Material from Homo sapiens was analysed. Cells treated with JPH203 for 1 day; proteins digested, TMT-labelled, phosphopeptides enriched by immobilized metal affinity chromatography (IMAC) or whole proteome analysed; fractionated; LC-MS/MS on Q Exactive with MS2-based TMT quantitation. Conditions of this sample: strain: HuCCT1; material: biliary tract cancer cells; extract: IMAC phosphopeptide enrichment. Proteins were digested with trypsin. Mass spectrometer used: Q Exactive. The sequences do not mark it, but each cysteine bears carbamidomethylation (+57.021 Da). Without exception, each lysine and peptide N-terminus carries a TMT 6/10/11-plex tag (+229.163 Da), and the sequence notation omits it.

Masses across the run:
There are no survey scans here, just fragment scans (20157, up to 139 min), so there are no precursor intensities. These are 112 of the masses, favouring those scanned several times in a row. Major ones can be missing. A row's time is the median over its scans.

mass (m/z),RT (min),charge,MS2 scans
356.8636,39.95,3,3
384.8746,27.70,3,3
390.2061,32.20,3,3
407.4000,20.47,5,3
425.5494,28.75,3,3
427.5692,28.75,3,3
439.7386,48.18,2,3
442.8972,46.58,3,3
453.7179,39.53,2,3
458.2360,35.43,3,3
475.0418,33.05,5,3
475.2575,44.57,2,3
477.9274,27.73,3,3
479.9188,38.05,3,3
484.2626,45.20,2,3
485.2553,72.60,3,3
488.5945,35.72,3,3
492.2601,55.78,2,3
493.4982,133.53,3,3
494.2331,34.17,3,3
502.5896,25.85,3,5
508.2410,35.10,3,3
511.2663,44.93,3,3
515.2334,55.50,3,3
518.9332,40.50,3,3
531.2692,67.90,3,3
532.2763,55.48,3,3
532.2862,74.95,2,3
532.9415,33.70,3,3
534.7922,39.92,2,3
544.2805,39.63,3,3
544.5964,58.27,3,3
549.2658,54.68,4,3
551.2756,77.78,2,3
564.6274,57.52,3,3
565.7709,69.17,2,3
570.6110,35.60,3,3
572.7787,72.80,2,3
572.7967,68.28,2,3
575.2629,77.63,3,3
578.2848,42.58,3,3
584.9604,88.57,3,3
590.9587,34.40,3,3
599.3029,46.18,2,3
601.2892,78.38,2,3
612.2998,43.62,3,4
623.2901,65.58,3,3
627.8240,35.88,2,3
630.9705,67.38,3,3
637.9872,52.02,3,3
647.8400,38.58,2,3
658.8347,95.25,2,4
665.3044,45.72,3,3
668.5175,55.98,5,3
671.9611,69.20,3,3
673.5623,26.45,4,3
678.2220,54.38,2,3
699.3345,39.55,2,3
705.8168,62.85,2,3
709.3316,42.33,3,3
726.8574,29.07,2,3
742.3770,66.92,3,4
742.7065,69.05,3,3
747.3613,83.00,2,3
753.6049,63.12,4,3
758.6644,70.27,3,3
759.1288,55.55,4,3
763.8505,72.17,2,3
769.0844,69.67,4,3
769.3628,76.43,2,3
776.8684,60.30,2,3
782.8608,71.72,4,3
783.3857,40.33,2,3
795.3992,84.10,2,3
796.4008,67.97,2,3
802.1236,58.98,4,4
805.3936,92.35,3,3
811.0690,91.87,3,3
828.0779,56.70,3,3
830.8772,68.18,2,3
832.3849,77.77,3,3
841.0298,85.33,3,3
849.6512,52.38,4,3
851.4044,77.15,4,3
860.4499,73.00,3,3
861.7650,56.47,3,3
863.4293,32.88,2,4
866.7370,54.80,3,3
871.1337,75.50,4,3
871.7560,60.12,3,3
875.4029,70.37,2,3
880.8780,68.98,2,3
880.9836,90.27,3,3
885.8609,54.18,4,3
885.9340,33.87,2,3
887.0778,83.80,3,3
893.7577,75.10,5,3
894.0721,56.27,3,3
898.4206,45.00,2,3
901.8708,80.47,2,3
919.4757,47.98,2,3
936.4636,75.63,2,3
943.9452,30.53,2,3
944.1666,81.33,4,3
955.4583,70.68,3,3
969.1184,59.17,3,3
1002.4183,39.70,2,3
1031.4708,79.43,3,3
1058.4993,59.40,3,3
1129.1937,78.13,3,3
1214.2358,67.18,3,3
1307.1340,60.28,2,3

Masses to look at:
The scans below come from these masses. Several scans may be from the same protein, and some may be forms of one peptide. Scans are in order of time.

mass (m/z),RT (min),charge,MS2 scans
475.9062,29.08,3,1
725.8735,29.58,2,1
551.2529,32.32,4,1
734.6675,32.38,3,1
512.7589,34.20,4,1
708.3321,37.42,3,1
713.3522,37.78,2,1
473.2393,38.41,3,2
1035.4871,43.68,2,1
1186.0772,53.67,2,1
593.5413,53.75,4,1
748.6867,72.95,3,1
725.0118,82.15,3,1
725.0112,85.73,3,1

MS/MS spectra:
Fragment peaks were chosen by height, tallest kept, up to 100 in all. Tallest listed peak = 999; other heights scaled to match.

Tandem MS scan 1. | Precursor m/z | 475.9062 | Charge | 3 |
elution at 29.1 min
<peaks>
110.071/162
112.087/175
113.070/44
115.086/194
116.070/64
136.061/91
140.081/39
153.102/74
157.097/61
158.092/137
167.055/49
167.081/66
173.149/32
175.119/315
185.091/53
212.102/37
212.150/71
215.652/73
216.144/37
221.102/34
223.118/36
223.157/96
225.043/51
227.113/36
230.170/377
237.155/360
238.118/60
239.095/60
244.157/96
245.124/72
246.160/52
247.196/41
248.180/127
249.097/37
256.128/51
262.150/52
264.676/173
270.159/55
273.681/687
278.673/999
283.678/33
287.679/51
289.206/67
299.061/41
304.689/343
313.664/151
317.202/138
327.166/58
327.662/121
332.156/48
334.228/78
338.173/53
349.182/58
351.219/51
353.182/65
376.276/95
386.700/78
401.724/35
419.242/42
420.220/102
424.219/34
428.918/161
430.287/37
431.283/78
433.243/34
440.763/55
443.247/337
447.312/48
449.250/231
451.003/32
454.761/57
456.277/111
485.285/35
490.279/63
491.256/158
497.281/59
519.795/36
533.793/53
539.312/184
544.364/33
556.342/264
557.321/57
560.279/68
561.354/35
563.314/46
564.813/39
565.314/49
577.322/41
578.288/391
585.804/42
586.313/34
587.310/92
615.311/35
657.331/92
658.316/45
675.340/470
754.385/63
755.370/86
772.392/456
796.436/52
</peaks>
Peak identities:
- y1, 175.119
- y2, 262.150
- y3, 349.182
- y4, 420.220
- y5, 491.256
- y6, 578.288
- y7, 675.340
- y7++, 338.173
- y8, 772.392
- y8++, 386.700
- b1, 317.202
- b2++, 237.155
- b3++, 327.662
- y1-NH3, 158.092
- y2-NH3, 245.124
- y3-NH3, 332.156
- y6-H2O, 560.279
- y7-H2O, 657.331
- y7-NH3, 658.316
- y8-H2O, 754.385
- y8-NH3, 755.370
- b2-NH3, 456.277
- b3-H3PO4, 556.342
- b3-H3PO4++, 278.673
- b6-H3PO4++, 419.242
- b7-H3PO4++, 454.761
- b8-H3PO4++, 490.279
- b9-H3PO4++, 533.793
- a1, 289.206
- p-H3PO4+++, 443.247
- int PS-CO, 157.097
- int PS-H2O, 167.081
- int PS, 185.091
- int PSA-H2O, 238.118
- int PSA, 256.128
- int PSAA, 327.166
- int PPSA, 353.182
- int PPSAA, 424.219
- imm R-NH3, 112.087
- cleaved tag, 230.170
Proposed peptide: SRT[Phospho]PPSAASSR
Assignment confidence: secure
Source protein: NHS-like protein 1 (NHSL1, Q5SYE7)

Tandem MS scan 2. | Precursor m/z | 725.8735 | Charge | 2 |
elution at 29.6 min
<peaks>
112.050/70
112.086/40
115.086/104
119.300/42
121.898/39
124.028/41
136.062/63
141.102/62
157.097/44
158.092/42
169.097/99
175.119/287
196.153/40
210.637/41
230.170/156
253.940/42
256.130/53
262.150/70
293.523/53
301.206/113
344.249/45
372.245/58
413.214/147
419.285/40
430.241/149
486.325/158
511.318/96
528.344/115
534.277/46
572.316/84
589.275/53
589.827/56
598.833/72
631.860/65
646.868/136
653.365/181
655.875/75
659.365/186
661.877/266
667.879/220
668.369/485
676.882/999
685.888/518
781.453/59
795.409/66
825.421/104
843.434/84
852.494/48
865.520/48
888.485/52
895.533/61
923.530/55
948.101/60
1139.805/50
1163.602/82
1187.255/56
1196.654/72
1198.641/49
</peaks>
Peak identities:
- y1, 175.119
- y2, 262.150
- y4, 430.241
- y6, 572.316
- b1, 301.206
- b2, 372.245
- b3, 528.344
- y1-NH3, 158.092
- y4-NH3, 413.214
- y9-H3PO4, 825.421
- b3-NH3, 511.318
- b6-H3PO4, 781.453
- b7-H3PO4, 852.494
- b8-H3PO4, 923.530
- b11-H3PO4++, 589.827
- a2, 344.249
- p-H3PO4++, 676.882
- int PAS, 256.130
- imm R-NH3, 112.086
- cleaved tag, 230.170
Proposed peptide: AARPSS[Phospho]AAPASR
Assignment confidence: favoured
Could also be: AARPS[Phospho]SAAPASR (outside chance)
Source protein: Coiled-coil domain-containing protein 120 (CCDC120, Q96HB5)

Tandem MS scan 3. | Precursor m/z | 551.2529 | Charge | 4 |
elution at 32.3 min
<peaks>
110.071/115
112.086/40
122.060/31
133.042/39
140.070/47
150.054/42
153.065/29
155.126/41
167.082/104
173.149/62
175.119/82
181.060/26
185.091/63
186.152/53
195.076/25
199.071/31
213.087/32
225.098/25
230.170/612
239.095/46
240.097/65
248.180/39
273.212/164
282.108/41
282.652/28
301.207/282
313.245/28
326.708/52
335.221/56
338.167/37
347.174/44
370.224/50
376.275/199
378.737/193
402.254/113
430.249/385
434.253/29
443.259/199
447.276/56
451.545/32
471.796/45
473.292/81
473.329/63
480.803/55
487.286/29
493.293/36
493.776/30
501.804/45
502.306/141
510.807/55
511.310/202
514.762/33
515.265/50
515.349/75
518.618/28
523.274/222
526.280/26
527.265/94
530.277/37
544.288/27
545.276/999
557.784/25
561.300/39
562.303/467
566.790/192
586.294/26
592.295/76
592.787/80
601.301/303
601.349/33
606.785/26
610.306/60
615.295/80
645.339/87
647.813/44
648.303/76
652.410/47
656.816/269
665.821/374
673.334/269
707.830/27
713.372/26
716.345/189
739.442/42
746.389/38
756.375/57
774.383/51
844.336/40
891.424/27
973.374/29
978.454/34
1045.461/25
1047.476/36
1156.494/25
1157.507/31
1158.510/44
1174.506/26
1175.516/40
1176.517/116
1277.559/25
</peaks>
Peak identities:
- y1, 376.275
- y3++, 335.221
- y4++, 378.737
- y5++, 443.259
- y6++, 523.274
- y7++, 566.790
- b1, 301.207
- b2, 430.249
- b3, 545.276
- b4, 673.334
- b5, 774.383
- y2-NH3, 515.349
- y3-NH3, 652.410
- y3-NH3++, 326.708
- y4-NH3, 739.442
- y4-NH3++, 370.224
- y5-H2O++, 434.253
- y6-NH3++, 514.762
- y7-H2O++, 557.784
- y8-H3PO4++, 601.301
- y9-H3PO4++, 665.821
- y10-H3PO4++, 716.345
- b3-H2O, 527.265
- b5-H2O, 756.375
- a1, 273.212
- a2, 402.254
- a4, 645.339
- a5, 746.389
- int SH, 225.098
- imm H, 110.071
- imm R-NH3, 112.086
- imm C(cam), 133.042
- cleaved tag, 230.170
Proposed peptide: AEDQTES[Phospho]SCESHRK
Assignment confidence: favoured
Could also be: AEDQTESS[Phospho]CESHRK (outside chance)
Source protein: Multiple myeloma tumor-associated protein 2 (MMTAG2, Q9BU76)

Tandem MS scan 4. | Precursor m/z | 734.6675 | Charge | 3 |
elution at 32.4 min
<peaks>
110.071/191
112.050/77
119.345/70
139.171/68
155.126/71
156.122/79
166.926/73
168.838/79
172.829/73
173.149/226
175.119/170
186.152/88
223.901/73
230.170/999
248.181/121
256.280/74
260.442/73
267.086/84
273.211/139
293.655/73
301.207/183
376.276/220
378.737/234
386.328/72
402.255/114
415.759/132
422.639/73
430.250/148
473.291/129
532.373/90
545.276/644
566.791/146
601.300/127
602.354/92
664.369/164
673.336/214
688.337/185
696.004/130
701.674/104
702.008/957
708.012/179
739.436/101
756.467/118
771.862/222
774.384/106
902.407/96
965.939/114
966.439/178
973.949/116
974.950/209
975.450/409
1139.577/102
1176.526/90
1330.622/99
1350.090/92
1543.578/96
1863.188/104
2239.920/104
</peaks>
Peak identities:
- y1, 376.276
- y2, 532.373
- y4, 756.467
- y4++, 378.737
- y7++, 566.791
- b1, 301.207
- b2, 430.250
- b3, 545.276
- b4, 673.336
- b5, 774.384
- y4-NH3, 739.436
- y8-H3PO4++, 601.300
- y9-H3PO4, 1330.622
- y13-H3PO4++, 902.407
- a1, 273.211
- a2, 402.255
- p-H3PO4+++, 702.008
- imm H, 110.071
- cleaved tag, 230.170
Proposed peptide: AEDQTES[Phospho]SCESHRK
Assignment confidence: probable
Source protein: Multiple myeloma tumor-associated protein 2 (MMTAG2, Q9BU76)

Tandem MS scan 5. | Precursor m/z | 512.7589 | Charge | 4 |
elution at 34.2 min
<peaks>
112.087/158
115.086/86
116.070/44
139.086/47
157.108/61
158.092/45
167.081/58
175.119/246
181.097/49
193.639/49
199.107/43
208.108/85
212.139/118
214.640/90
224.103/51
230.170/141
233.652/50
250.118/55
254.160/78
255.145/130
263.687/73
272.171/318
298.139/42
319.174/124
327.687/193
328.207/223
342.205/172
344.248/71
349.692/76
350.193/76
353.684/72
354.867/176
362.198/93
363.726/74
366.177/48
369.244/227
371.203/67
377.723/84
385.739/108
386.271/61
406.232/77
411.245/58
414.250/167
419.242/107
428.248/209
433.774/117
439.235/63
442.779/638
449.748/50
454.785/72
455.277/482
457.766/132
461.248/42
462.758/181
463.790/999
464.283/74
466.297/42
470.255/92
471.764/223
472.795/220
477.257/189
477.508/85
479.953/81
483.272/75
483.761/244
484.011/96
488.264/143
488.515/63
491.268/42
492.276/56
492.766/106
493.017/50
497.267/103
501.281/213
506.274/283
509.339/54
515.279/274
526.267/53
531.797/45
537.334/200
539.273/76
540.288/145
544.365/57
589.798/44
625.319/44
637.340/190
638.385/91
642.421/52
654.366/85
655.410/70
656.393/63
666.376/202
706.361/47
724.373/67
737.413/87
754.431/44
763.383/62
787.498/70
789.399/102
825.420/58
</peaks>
Peak identities:
- y1, 175.119
- y2, 272.171
- y3++, 214.640
- y5, 654.366
- y5++, 327.687
- y6++, 371.203
- y8++, 470.255
- b1, 386.271
- b1++, 193.639
- b4++, 342.205
- b5++, 377.723
- b6++, 428.248
- b7++, 471.764
- y1-H2O, 157.108
- y1-NH3, 158.092
- y2-H2O, 254.160
- y2-NH3, 255.145
- y3-NH3, 411.245
- y4-NH3, 540.288
- y5-NH3, 637.340
- y5-NH3++, 319.174
- y6-NH3, 724.373
- y6-H2O++, 362.198
- y7-NH3, 825.420
- y8-H2O++, 461.248
- b2-NH3, 466.297
- b2-NH3++, 233.652
- b3-NH3, 537.334
- b4-NH3, 666.376
- b5-NH3, 737.413
- b6-H2O++, 419.242
- b7-H2O++, 462.758
- b8-H3PO4++, 506.274
- p-H3PO4++++, 488.264
- int PAE, 298.139
- imm R-NH3, 112.087
- cleaved tag, 230.170
- p-H3PO4++++ iso1, 488.515
Proposed peptide: RPAEATSS[Phospho]PTSPERPR
Assignment confidence: uncertain
Could also be: RPAEATS[Phospho]SPTSPERPR (outside chance); RPAEAT[Phospho]SSPTSPERPR (outside chance)
Source protein: Multiple myeloma tumor-associated protein 2 (MMTAG2, Q9BU76)

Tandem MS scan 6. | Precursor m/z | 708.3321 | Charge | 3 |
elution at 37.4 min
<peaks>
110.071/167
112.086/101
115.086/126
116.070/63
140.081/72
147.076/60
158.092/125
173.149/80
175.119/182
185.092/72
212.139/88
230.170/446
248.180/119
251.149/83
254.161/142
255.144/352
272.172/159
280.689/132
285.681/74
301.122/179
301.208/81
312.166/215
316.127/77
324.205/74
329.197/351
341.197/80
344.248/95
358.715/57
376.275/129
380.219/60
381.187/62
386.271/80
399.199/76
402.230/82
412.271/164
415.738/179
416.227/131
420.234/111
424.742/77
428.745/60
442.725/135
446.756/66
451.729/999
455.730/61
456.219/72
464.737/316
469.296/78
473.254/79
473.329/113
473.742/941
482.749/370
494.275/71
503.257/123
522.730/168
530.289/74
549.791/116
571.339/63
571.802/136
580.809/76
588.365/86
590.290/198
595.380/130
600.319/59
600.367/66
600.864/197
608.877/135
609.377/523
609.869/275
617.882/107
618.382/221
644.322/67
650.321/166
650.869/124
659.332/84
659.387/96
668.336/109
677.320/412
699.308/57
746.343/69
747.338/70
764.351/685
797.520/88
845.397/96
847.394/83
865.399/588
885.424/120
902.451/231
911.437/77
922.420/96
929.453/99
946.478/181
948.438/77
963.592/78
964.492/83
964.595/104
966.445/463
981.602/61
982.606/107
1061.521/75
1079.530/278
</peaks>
Peak identities:
- y1, 175.119
- y2, 272.172
- y3, 329.197
- y4, 416.227
- y5, 503.257
- y6, 590.290
- y7, 677.320
- y8, 764.351
- y9, 865.399
- y10, 966.445
- y11, 1079.530
- b1, 386.271
- b3, 668.336
- b7++, 522.730
- y1-NH3, 158.092
- y2-H2O, 254.161
- y2-NH3, 255.144
- y3-NH3, 312.166
- y4-NH3, 399.199
- y8-H2O, 746.343
- y9-H2O, 847.394
- y10-H2O, 948.438
- y11-H2O, 1061.521
- b3-H2O, 650.321
- b3-H3PO4++, 285.681
- b7-H3PO4, 946.478
- b7-H3PO4++, 473.742
- b8-H3PO4++, 530.289
- b9-H3PO4++, 580.809
- imm R-NH3, 112.086
- cleaved tag, 230.170
Proposed peptide: RTT[Phospho]SSSDLTTSSSSSGPR
Assignment confidence: outside chance
Could also be: RTTS[Phospho]SSDLTTSSSSSGPR (outside chance); RT[Phospho]TSSSDLTTSSSSSGPR (outside chance); RTTSS[Phospho]SDLTTSSSSSGPR (outside chance)
Source protein: DDB1- and CUL4-associated factor 10 (DCAF10, Q5QP82)

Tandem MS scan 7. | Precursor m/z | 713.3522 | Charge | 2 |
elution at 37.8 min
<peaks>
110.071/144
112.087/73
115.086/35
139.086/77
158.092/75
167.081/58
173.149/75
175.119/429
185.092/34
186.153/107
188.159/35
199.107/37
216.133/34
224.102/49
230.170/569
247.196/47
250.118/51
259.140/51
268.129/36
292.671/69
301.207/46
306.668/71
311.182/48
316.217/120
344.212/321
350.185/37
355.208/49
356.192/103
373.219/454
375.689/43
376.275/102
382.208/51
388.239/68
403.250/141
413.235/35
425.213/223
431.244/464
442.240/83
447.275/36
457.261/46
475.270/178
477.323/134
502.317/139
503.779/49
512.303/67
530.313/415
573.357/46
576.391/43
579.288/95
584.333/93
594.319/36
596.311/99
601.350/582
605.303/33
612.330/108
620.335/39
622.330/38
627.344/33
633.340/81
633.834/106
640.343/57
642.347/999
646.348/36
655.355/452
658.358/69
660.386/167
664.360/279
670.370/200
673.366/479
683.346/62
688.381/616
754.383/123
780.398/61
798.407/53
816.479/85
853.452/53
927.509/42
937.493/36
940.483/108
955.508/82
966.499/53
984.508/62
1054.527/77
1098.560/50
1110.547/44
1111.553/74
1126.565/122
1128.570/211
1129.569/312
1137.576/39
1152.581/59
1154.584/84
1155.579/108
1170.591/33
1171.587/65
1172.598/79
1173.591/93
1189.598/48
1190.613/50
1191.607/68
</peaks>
Peak identities:
- y1, 175.119
- y3, 373.219
- b1, 344.212
- b2, 431.244
- b3, 530.313
- b4, 601.350
- b5, 688.381
- y1-NH3, 158.092
- y2-NH3, 259.140
- y3-H2O, 355.208
- y3-NH3, 356.192
- y4-H3PO4, 442.240
- y6-H3PO4, 640.343
- y8-H3PO4, 798.407
- y10-H3PO4, 984.508
- b2-H2O, 413.235
- b3-H2O, 512.303
- b5-H2O, 670.370
- b8-H3PO4, 955.508
- a1, 316.217
- a2, 403.250
- a3, 502.317
- a4, 573.357
- a5, 660.386
- p-H3PO4++, 664.360
- imm R-NH3, 112.087
- cleaved tag, 230.170
Proposed peptide: NSVASPTS[Phospho]PTR
Assignment confidence: probable
Source protein: Coiled-coil domain-containing protein 120 (CCDC120, Q96HB5)

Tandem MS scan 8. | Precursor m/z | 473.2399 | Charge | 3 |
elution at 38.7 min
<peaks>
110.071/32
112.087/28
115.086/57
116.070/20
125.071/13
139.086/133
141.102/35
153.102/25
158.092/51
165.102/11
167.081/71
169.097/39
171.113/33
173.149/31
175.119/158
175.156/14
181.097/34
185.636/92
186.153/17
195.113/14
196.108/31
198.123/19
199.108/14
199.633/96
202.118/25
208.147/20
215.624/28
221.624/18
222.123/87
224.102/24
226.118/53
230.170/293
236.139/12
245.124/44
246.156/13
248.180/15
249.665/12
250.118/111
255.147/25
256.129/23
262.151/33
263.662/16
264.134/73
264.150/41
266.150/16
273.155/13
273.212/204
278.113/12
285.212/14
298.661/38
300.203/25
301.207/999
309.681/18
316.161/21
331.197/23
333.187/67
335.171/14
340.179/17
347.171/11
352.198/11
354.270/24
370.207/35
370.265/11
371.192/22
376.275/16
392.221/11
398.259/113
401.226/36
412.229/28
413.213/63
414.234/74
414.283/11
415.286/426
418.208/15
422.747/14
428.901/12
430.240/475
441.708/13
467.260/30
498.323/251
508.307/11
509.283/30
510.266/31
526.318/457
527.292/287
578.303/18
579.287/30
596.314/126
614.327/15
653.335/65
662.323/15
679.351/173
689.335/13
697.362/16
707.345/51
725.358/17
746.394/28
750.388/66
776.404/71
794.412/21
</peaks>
Peak identities:
- y1, 175.119
- y2, 262.151
- y3, 333.187
- y4, 430.240
- y4++, 215.624
- y5, 527.292
- y5++, 264.150
- b1, 301.207
- b2, 398.259
- b3, 526.318
- y1-NH3, 158.092
- y2-NH3, 245.124
- y3-NH3, 316.161
- y4-H2O, 412.229
- y4-NH3, 413.213
- y5-NH3, 510.266
- y5-H2O++, 255.147
- y6-H3PO4, 596.314
- y6-H3PO4++, 298.661
- y7-H3PO4, 697.362
- y8-H3PO4, 794.412
- b3-H2O, 508.307
- a1, 273.212
- a2, 370.265
- a3, 498.323
- int PA-CO, 141.102
- int PA, 169.097
- int PT-CO, 171.113
- int PT-H2O, 181.097
- int PP, 195.113
- int PQ-CO, 198.123
- int PT, 199.108
- int PQ, 226.118
- int PAS, 256.129
- int PPA, 266.150
- imm R-NH3, 112.087
- cleaved tag, 230.170
Proposed peptide: APQPTS[Phospho]PPASR
Assignment confidence: probable
Source protein: Probable E3 ubiquitin-protein ligase DTX2 (DTX2, Q86UW9)

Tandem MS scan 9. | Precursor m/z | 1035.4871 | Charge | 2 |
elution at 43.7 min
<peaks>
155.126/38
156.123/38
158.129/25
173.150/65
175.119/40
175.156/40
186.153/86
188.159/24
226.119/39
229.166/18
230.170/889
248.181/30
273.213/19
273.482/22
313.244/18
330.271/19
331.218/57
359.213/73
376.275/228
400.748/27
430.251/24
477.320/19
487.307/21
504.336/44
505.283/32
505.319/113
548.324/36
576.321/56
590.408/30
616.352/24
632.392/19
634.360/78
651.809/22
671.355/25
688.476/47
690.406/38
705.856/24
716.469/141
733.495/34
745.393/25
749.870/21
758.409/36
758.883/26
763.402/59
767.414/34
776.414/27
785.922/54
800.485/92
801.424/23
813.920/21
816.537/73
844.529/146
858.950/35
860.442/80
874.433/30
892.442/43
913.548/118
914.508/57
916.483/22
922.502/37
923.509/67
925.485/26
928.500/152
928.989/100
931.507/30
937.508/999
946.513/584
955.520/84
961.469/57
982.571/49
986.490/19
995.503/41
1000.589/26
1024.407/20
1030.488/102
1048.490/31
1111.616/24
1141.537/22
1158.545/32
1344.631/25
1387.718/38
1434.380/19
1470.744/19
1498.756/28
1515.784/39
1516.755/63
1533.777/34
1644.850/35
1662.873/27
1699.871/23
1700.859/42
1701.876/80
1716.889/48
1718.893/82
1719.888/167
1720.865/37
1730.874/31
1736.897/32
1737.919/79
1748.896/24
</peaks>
Peak identities:
- y1, 376.275
- y2, 505.319
- y3, 634.360
- y4, 763.402
- y5, 892.442
- b1, 359.213
- b2, 716.469
- b3, 844.529
- y2-H2O, 487.307
- y3-H2O, 616.352
- y4-H2O, 745.393
- y5-H2O, 874.433
- y6-H3PO4, 961.469
- b4-H3PO4, 913.548
- a1, 331.218
- a2, 688.476
- a3, 816.537
- p-H3PO4++, 986.490
- cleaved tag, 230.170
Proposed peptide: EKQS[Phospho]S[Phospho]EEEEK
Assignment confidence: secure
Source protein: Zinc transporter SLC39A7 (SLC39A7, Q92504)

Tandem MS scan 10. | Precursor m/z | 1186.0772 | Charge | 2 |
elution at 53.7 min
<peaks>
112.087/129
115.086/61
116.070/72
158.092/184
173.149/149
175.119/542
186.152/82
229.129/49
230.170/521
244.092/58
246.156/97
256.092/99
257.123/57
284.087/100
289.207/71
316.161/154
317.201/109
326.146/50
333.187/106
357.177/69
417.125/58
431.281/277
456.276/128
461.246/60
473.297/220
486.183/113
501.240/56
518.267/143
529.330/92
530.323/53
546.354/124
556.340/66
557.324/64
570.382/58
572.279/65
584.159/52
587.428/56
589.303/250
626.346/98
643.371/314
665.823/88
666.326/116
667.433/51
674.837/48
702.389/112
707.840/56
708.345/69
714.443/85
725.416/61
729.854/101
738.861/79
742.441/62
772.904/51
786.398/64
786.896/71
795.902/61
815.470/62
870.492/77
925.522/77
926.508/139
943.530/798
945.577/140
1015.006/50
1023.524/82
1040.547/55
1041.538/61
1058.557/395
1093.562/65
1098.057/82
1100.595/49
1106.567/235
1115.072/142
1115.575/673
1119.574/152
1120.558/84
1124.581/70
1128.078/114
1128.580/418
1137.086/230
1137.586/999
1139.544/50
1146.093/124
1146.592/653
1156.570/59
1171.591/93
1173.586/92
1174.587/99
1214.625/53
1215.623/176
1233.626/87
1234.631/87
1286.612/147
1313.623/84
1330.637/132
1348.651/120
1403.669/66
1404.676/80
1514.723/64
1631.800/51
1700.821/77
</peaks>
Peak identities:
- y1, 175.119
- y2, 246.156
- y3, 333.187
- y4, 461.246
- y5, 518.267
- y6, 589.303
- y7, 702.389
- y8, 815.470
- y9, 943.530
- y10, 1058.557
- y11, 1173.586
- y13, 1403.669
- b1, 317.201
- y1-NH3, 158.092
- y2-NH3, 229.129
- y3-NH3, 316.161
- y5-NH3, 501.240
- y6-NH3, 572.279
- y9-H2O, 925.522
- y9-NH3, 926.508
- y10-H2O, 1040.547
- y10-NH3, 1041.538
- b2-NH3, 456.276
- b3-H2O, 556.340
- b3-NH3, 557.324
- b4-H3PO4, 643.371
- b5-H3PO4, 742.441
- b6-H3PO4, 870.492
- b8-H3PO4, 1100.595
- b9-H3PO4, 1215.623
- b10-H3PO4, 1330.637
- b10-H3PO4++, 665.823
- b11-H3PO4++, 729.854
- b12-H3PO4++, 786.398
- a1, 289.207
- a3, 546.354
- p-H3PO4++, 1137.086
- int DQ, 244.092
- int AGQ, 257.123
- int DQL, 357.177
- imm R-NH3, 112.087
- cleaved tag, 230.170
- b10-H3PO4++ iso1, 666.326
- b12-H3PO4++ iso1, 786.896
- y11 iso1, 1174.587
- y13 iso1, 1404.676
Proposed peptide: SRTS[Phospho]VQTEDDQLIAGQSAR
Assignment confidence: favoured
Could also be: SRT[Phospho]SVQTEDDQLIAGQSAR (outside chance)
Source protein: Catenin alpha-1 (CTNNA1, P35221) (or a close relative)

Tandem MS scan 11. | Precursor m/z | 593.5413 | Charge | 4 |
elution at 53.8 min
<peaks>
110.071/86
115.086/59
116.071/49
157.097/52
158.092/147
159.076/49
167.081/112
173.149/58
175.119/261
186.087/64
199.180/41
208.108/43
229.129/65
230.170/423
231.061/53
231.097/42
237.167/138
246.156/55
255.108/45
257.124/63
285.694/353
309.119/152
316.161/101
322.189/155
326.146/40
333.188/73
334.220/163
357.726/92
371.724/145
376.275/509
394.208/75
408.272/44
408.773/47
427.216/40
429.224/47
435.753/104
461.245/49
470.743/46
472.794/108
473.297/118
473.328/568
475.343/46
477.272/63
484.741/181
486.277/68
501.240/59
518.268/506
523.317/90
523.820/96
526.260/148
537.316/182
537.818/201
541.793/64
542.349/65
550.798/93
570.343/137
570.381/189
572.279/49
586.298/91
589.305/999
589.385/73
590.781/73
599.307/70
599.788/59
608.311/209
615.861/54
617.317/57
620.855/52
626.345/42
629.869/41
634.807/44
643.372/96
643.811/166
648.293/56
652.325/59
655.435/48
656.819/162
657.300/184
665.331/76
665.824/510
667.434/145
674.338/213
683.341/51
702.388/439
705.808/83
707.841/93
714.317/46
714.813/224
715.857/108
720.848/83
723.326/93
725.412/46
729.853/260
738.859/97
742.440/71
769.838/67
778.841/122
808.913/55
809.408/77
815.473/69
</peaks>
Peak identities:
- y1, 175.119
- y2, 246.156
- y3, 333.188
- y4, 461.245
- y5, 518.268
- y6, 589.305
- y7, 702.388
- y8, 815.473
- b6++, 484.741
- b8++, 599.788
- b9++, 657.300
- b10++, 714.813
- b11++, 778.841
- y1-NH3, 158.092
- y2-NH3, 229.129
- y3-NH3, 316.161
- y5-NH3, 501.240
- y6-NH3, 572.279
- b4-H3PO4, 643.372
- b4-H3PO4++, 322.189
- b5-H3PO4, 742.440
- b5-H3PO4++, 371.724
- b6-H3PO4++, 435.753
- b7-H3PO4++, 486.277
- b7-H2O++, 526.260
- b8-H3PO4++, 550.798
- b8-H2O++, 590.781
- b9-H3PO4++, 608.311
- b9-H2O++, 648.293
- b10-H3PO4++, 665.824
- b10-H2O++, 705.808
- b11-H3PO4++, 729.853
- b11-H2O++, 769.838
- int SA, 159.076
- int GQ, 186.087
- int DD, 231.061
- int TE, 231.097
- int AGQ, 257.124
- cleaved tag, 230.170
Proposed peptide: SRTS[Phospho]VQTEDDQLIAGQSAR
Assignment confidence: uncertain
Could also be: S[Phospho]RTSVQTEDDQLIAGQSAR (outside chance); SRT[Phospho]SVQTEDDQLIAGQSAR (outside chance)
Source protein: Catenin alpha-1 (CTNNA1, P35221) (or a close relative)

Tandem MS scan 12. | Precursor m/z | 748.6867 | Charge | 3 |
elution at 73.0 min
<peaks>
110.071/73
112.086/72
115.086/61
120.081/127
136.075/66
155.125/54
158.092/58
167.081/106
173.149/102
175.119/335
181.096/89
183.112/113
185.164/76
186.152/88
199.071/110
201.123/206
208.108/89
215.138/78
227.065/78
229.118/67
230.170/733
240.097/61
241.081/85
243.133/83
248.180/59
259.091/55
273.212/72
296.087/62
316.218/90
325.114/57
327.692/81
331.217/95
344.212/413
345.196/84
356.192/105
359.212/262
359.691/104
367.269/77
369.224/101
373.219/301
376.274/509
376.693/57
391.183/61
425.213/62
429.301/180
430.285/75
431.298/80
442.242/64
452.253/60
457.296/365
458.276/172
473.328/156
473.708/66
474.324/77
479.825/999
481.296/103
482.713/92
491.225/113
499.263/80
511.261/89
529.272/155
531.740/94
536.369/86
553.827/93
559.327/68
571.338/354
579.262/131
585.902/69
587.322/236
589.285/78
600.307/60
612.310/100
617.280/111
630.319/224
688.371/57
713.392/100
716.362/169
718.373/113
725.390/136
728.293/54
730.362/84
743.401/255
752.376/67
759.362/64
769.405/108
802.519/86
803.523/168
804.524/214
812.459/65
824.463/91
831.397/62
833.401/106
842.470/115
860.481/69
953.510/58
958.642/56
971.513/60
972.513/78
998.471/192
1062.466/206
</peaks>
Peak identities:
- y1, 175.119
- y3, 373.219
- y6, 728.293
- b1, 344.212
- b2, 457.296
- b3, 571.338
- b4, 718.373
- b5, 833.401
- b7, 1062.466
- y1-NH3, 158.092
- y3-NH3, 356.192
- y4-H3PO4, 442.242
- y5-H3PO4, 529.272
- y6-H3PO4, 630.319
- y7-H3PO4, 743.401
- y8-H3PO4, 842.470
- y9-H3PO4, 971.513
- b5-CH4SO, 769.405
- b7-CH4SO, 998.471
- a1, 316.218
- a2, 429.301
- imm R-NH3, 112.086
- cleaved tag, 230.170
Proposed peptide: NINM[Oxidation]DNDLEVLTSS[Phospho]PTR
Assignment confidence: probable
Source protein: Ubiquitin carboxyl-terminal hydrolase 16 (USP16, Q9Y5T5)

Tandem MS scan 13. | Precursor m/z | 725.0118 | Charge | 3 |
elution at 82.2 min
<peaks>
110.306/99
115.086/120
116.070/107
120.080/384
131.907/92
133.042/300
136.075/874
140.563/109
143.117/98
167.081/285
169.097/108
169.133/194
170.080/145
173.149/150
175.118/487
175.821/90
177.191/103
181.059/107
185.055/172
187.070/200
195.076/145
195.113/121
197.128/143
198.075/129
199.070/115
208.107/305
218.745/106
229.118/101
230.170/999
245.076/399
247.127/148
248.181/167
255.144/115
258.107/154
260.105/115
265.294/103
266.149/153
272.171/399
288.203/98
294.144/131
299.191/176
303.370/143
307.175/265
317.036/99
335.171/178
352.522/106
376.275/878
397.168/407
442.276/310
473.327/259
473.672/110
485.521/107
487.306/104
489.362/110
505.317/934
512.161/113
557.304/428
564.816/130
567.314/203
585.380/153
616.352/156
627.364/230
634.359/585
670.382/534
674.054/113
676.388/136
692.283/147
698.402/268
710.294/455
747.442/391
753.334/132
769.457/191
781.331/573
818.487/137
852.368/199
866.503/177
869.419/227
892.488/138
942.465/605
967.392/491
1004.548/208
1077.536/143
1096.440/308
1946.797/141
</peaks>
Peak identities:
- y1, 376.275
- y2, 505.317
- y3, 634.359
- y4, 747.442
- y5, 818.487
- b1, 397.168
- b4, 710.294
- b5, 781.331
- b6, 852.368
- b7, 967.392
- b8, 1096.440
- y2-H2O, 487.306
- y3-H2O, 616.352
- b4-H2O, 692.283
- b7-H3PO4, 869.419
- a5, 753.334
- int AAD, 258.107
- imm C(cam), 133.042
- cleaved tag, 230.170
Proposed peptide: S[Phospho]PSEAADEVCALEEK
Assignment confidence: secure
Source protein: Ran-binding protein 3 (RANBP3, Q9H6Z4)

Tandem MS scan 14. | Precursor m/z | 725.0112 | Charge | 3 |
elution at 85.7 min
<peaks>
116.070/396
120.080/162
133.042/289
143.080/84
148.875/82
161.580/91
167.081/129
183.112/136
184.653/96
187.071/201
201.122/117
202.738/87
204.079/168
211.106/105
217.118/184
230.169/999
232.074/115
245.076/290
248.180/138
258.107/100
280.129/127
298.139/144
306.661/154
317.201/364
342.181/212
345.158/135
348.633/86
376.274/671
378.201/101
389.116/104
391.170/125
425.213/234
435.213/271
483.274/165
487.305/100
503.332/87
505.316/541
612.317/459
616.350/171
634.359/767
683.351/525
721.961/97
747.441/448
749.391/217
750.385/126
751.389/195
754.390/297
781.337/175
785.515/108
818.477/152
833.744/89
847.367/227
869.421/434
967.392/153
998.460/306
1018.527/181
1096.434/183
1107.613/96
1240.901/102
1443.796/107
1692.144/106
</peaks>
The same precursor as scan 13, but 4 min later. A modification may sit on another residue here, which would move the fragments between the two sites. Shared peaks include that scan's b5, b7, b8, y1, y2, y3, y4 and y5.
Peak identities:
- y1, 376.274
- y2, 505.316
- y3, 634.359
- y4, 747.441
- y5, 818.477
- b1, 317.201
- b5, 781.337
- b7, 967.392
- b8, 1096.434
- y2-H2O, 487.305
- y3-H2O, 616.350
- b3-H3PO4, 483.274
- b4-H3PO4, 612.317
- b5-H3PO4, 683.351
- b6-H3PO4, 754.390
- b7-H3PO4, 869.421
- b8-H3PO4, 998.460
- int AA, 143.080
- int AD, 187.071
- int CA-CO, 204.079
- int CA, 232.074
- int DE, 245.076
- int AAD, 258.107
- int CAL, 345.158
- imm C(cam), 133.042
- cleaved tag, 230.169
Proposed peptide: SPS[Phospho]EAADEVCALEEK
Assignment confidence: probable
Source protein: Ran-binding protein 3 (RANBP3, Q9H6Z4)

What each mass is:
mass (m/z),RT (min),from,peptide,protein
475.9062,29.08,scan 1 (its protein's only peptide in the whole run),SRT[Phospho]PPSAASSR,NHSL1 (rests on one peptide)
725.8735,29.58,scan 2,AARPSS[Phospho]AAPASR (site uncertain),CCDC120
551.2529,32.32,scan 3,AEDQTES[Phospho]SCESHRK (site uncertain),MMTAG2
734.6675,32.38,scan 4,AEDQTES[Phospho]SCESHRK,MMTAG2
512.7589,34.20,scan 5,RPAEATSS[Phospho]PTSPERPR (site uncertain),MMTAG2
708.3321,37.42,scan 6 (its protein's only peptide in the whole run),RTT[Phospho]SSSDLTTSSSSSGPR (site uncertain),DCAF10 (rests on one peptide)
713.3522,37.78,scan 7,NSVASPTS[Phospho]PTR,CCDC120
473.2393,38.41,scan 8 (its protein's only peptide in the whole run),APQPTS[Phospho]PPASR,DTX2 (rests on one peptide)
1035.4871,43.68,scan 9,EKQS[Phospho]S[Phospho]EEEEK,SLC39A7
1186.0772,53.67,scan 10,SRTS[Phospho]VQTEDDQLIAGQSAR (site uncertain),CTNNA1 (or a close relative)
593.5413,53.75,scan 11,SRTS[Phospho]VQTEDDQLIAGQSAR (site uncertain),CTNNA1 (or a close relative)
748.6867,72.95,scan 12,NINM[Oxidation]DNDLEVLTSS[Phospho]PTR,USP16
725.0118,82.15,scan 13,S[Phospho]PSEAADEVCALEEK,RANBP3
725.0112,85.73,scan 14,SPS[Phospho]EAADEVCALEEK,RANBP3

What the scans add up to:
- Scans 2 and 7: 2 peptides of Coiled-coil domain-containing protein 120 (CCDC120, Q96HB5). These scans cover residues 279-289 and 420-431 of its 630 residues.
- Scans 3, 4 and 5: 2 peptides of Multiple myeloma tumor-associated protein 2 (MMTAG2, Q9BU76). These scans cover residues 171-184 and 210-225 of its 263 residues.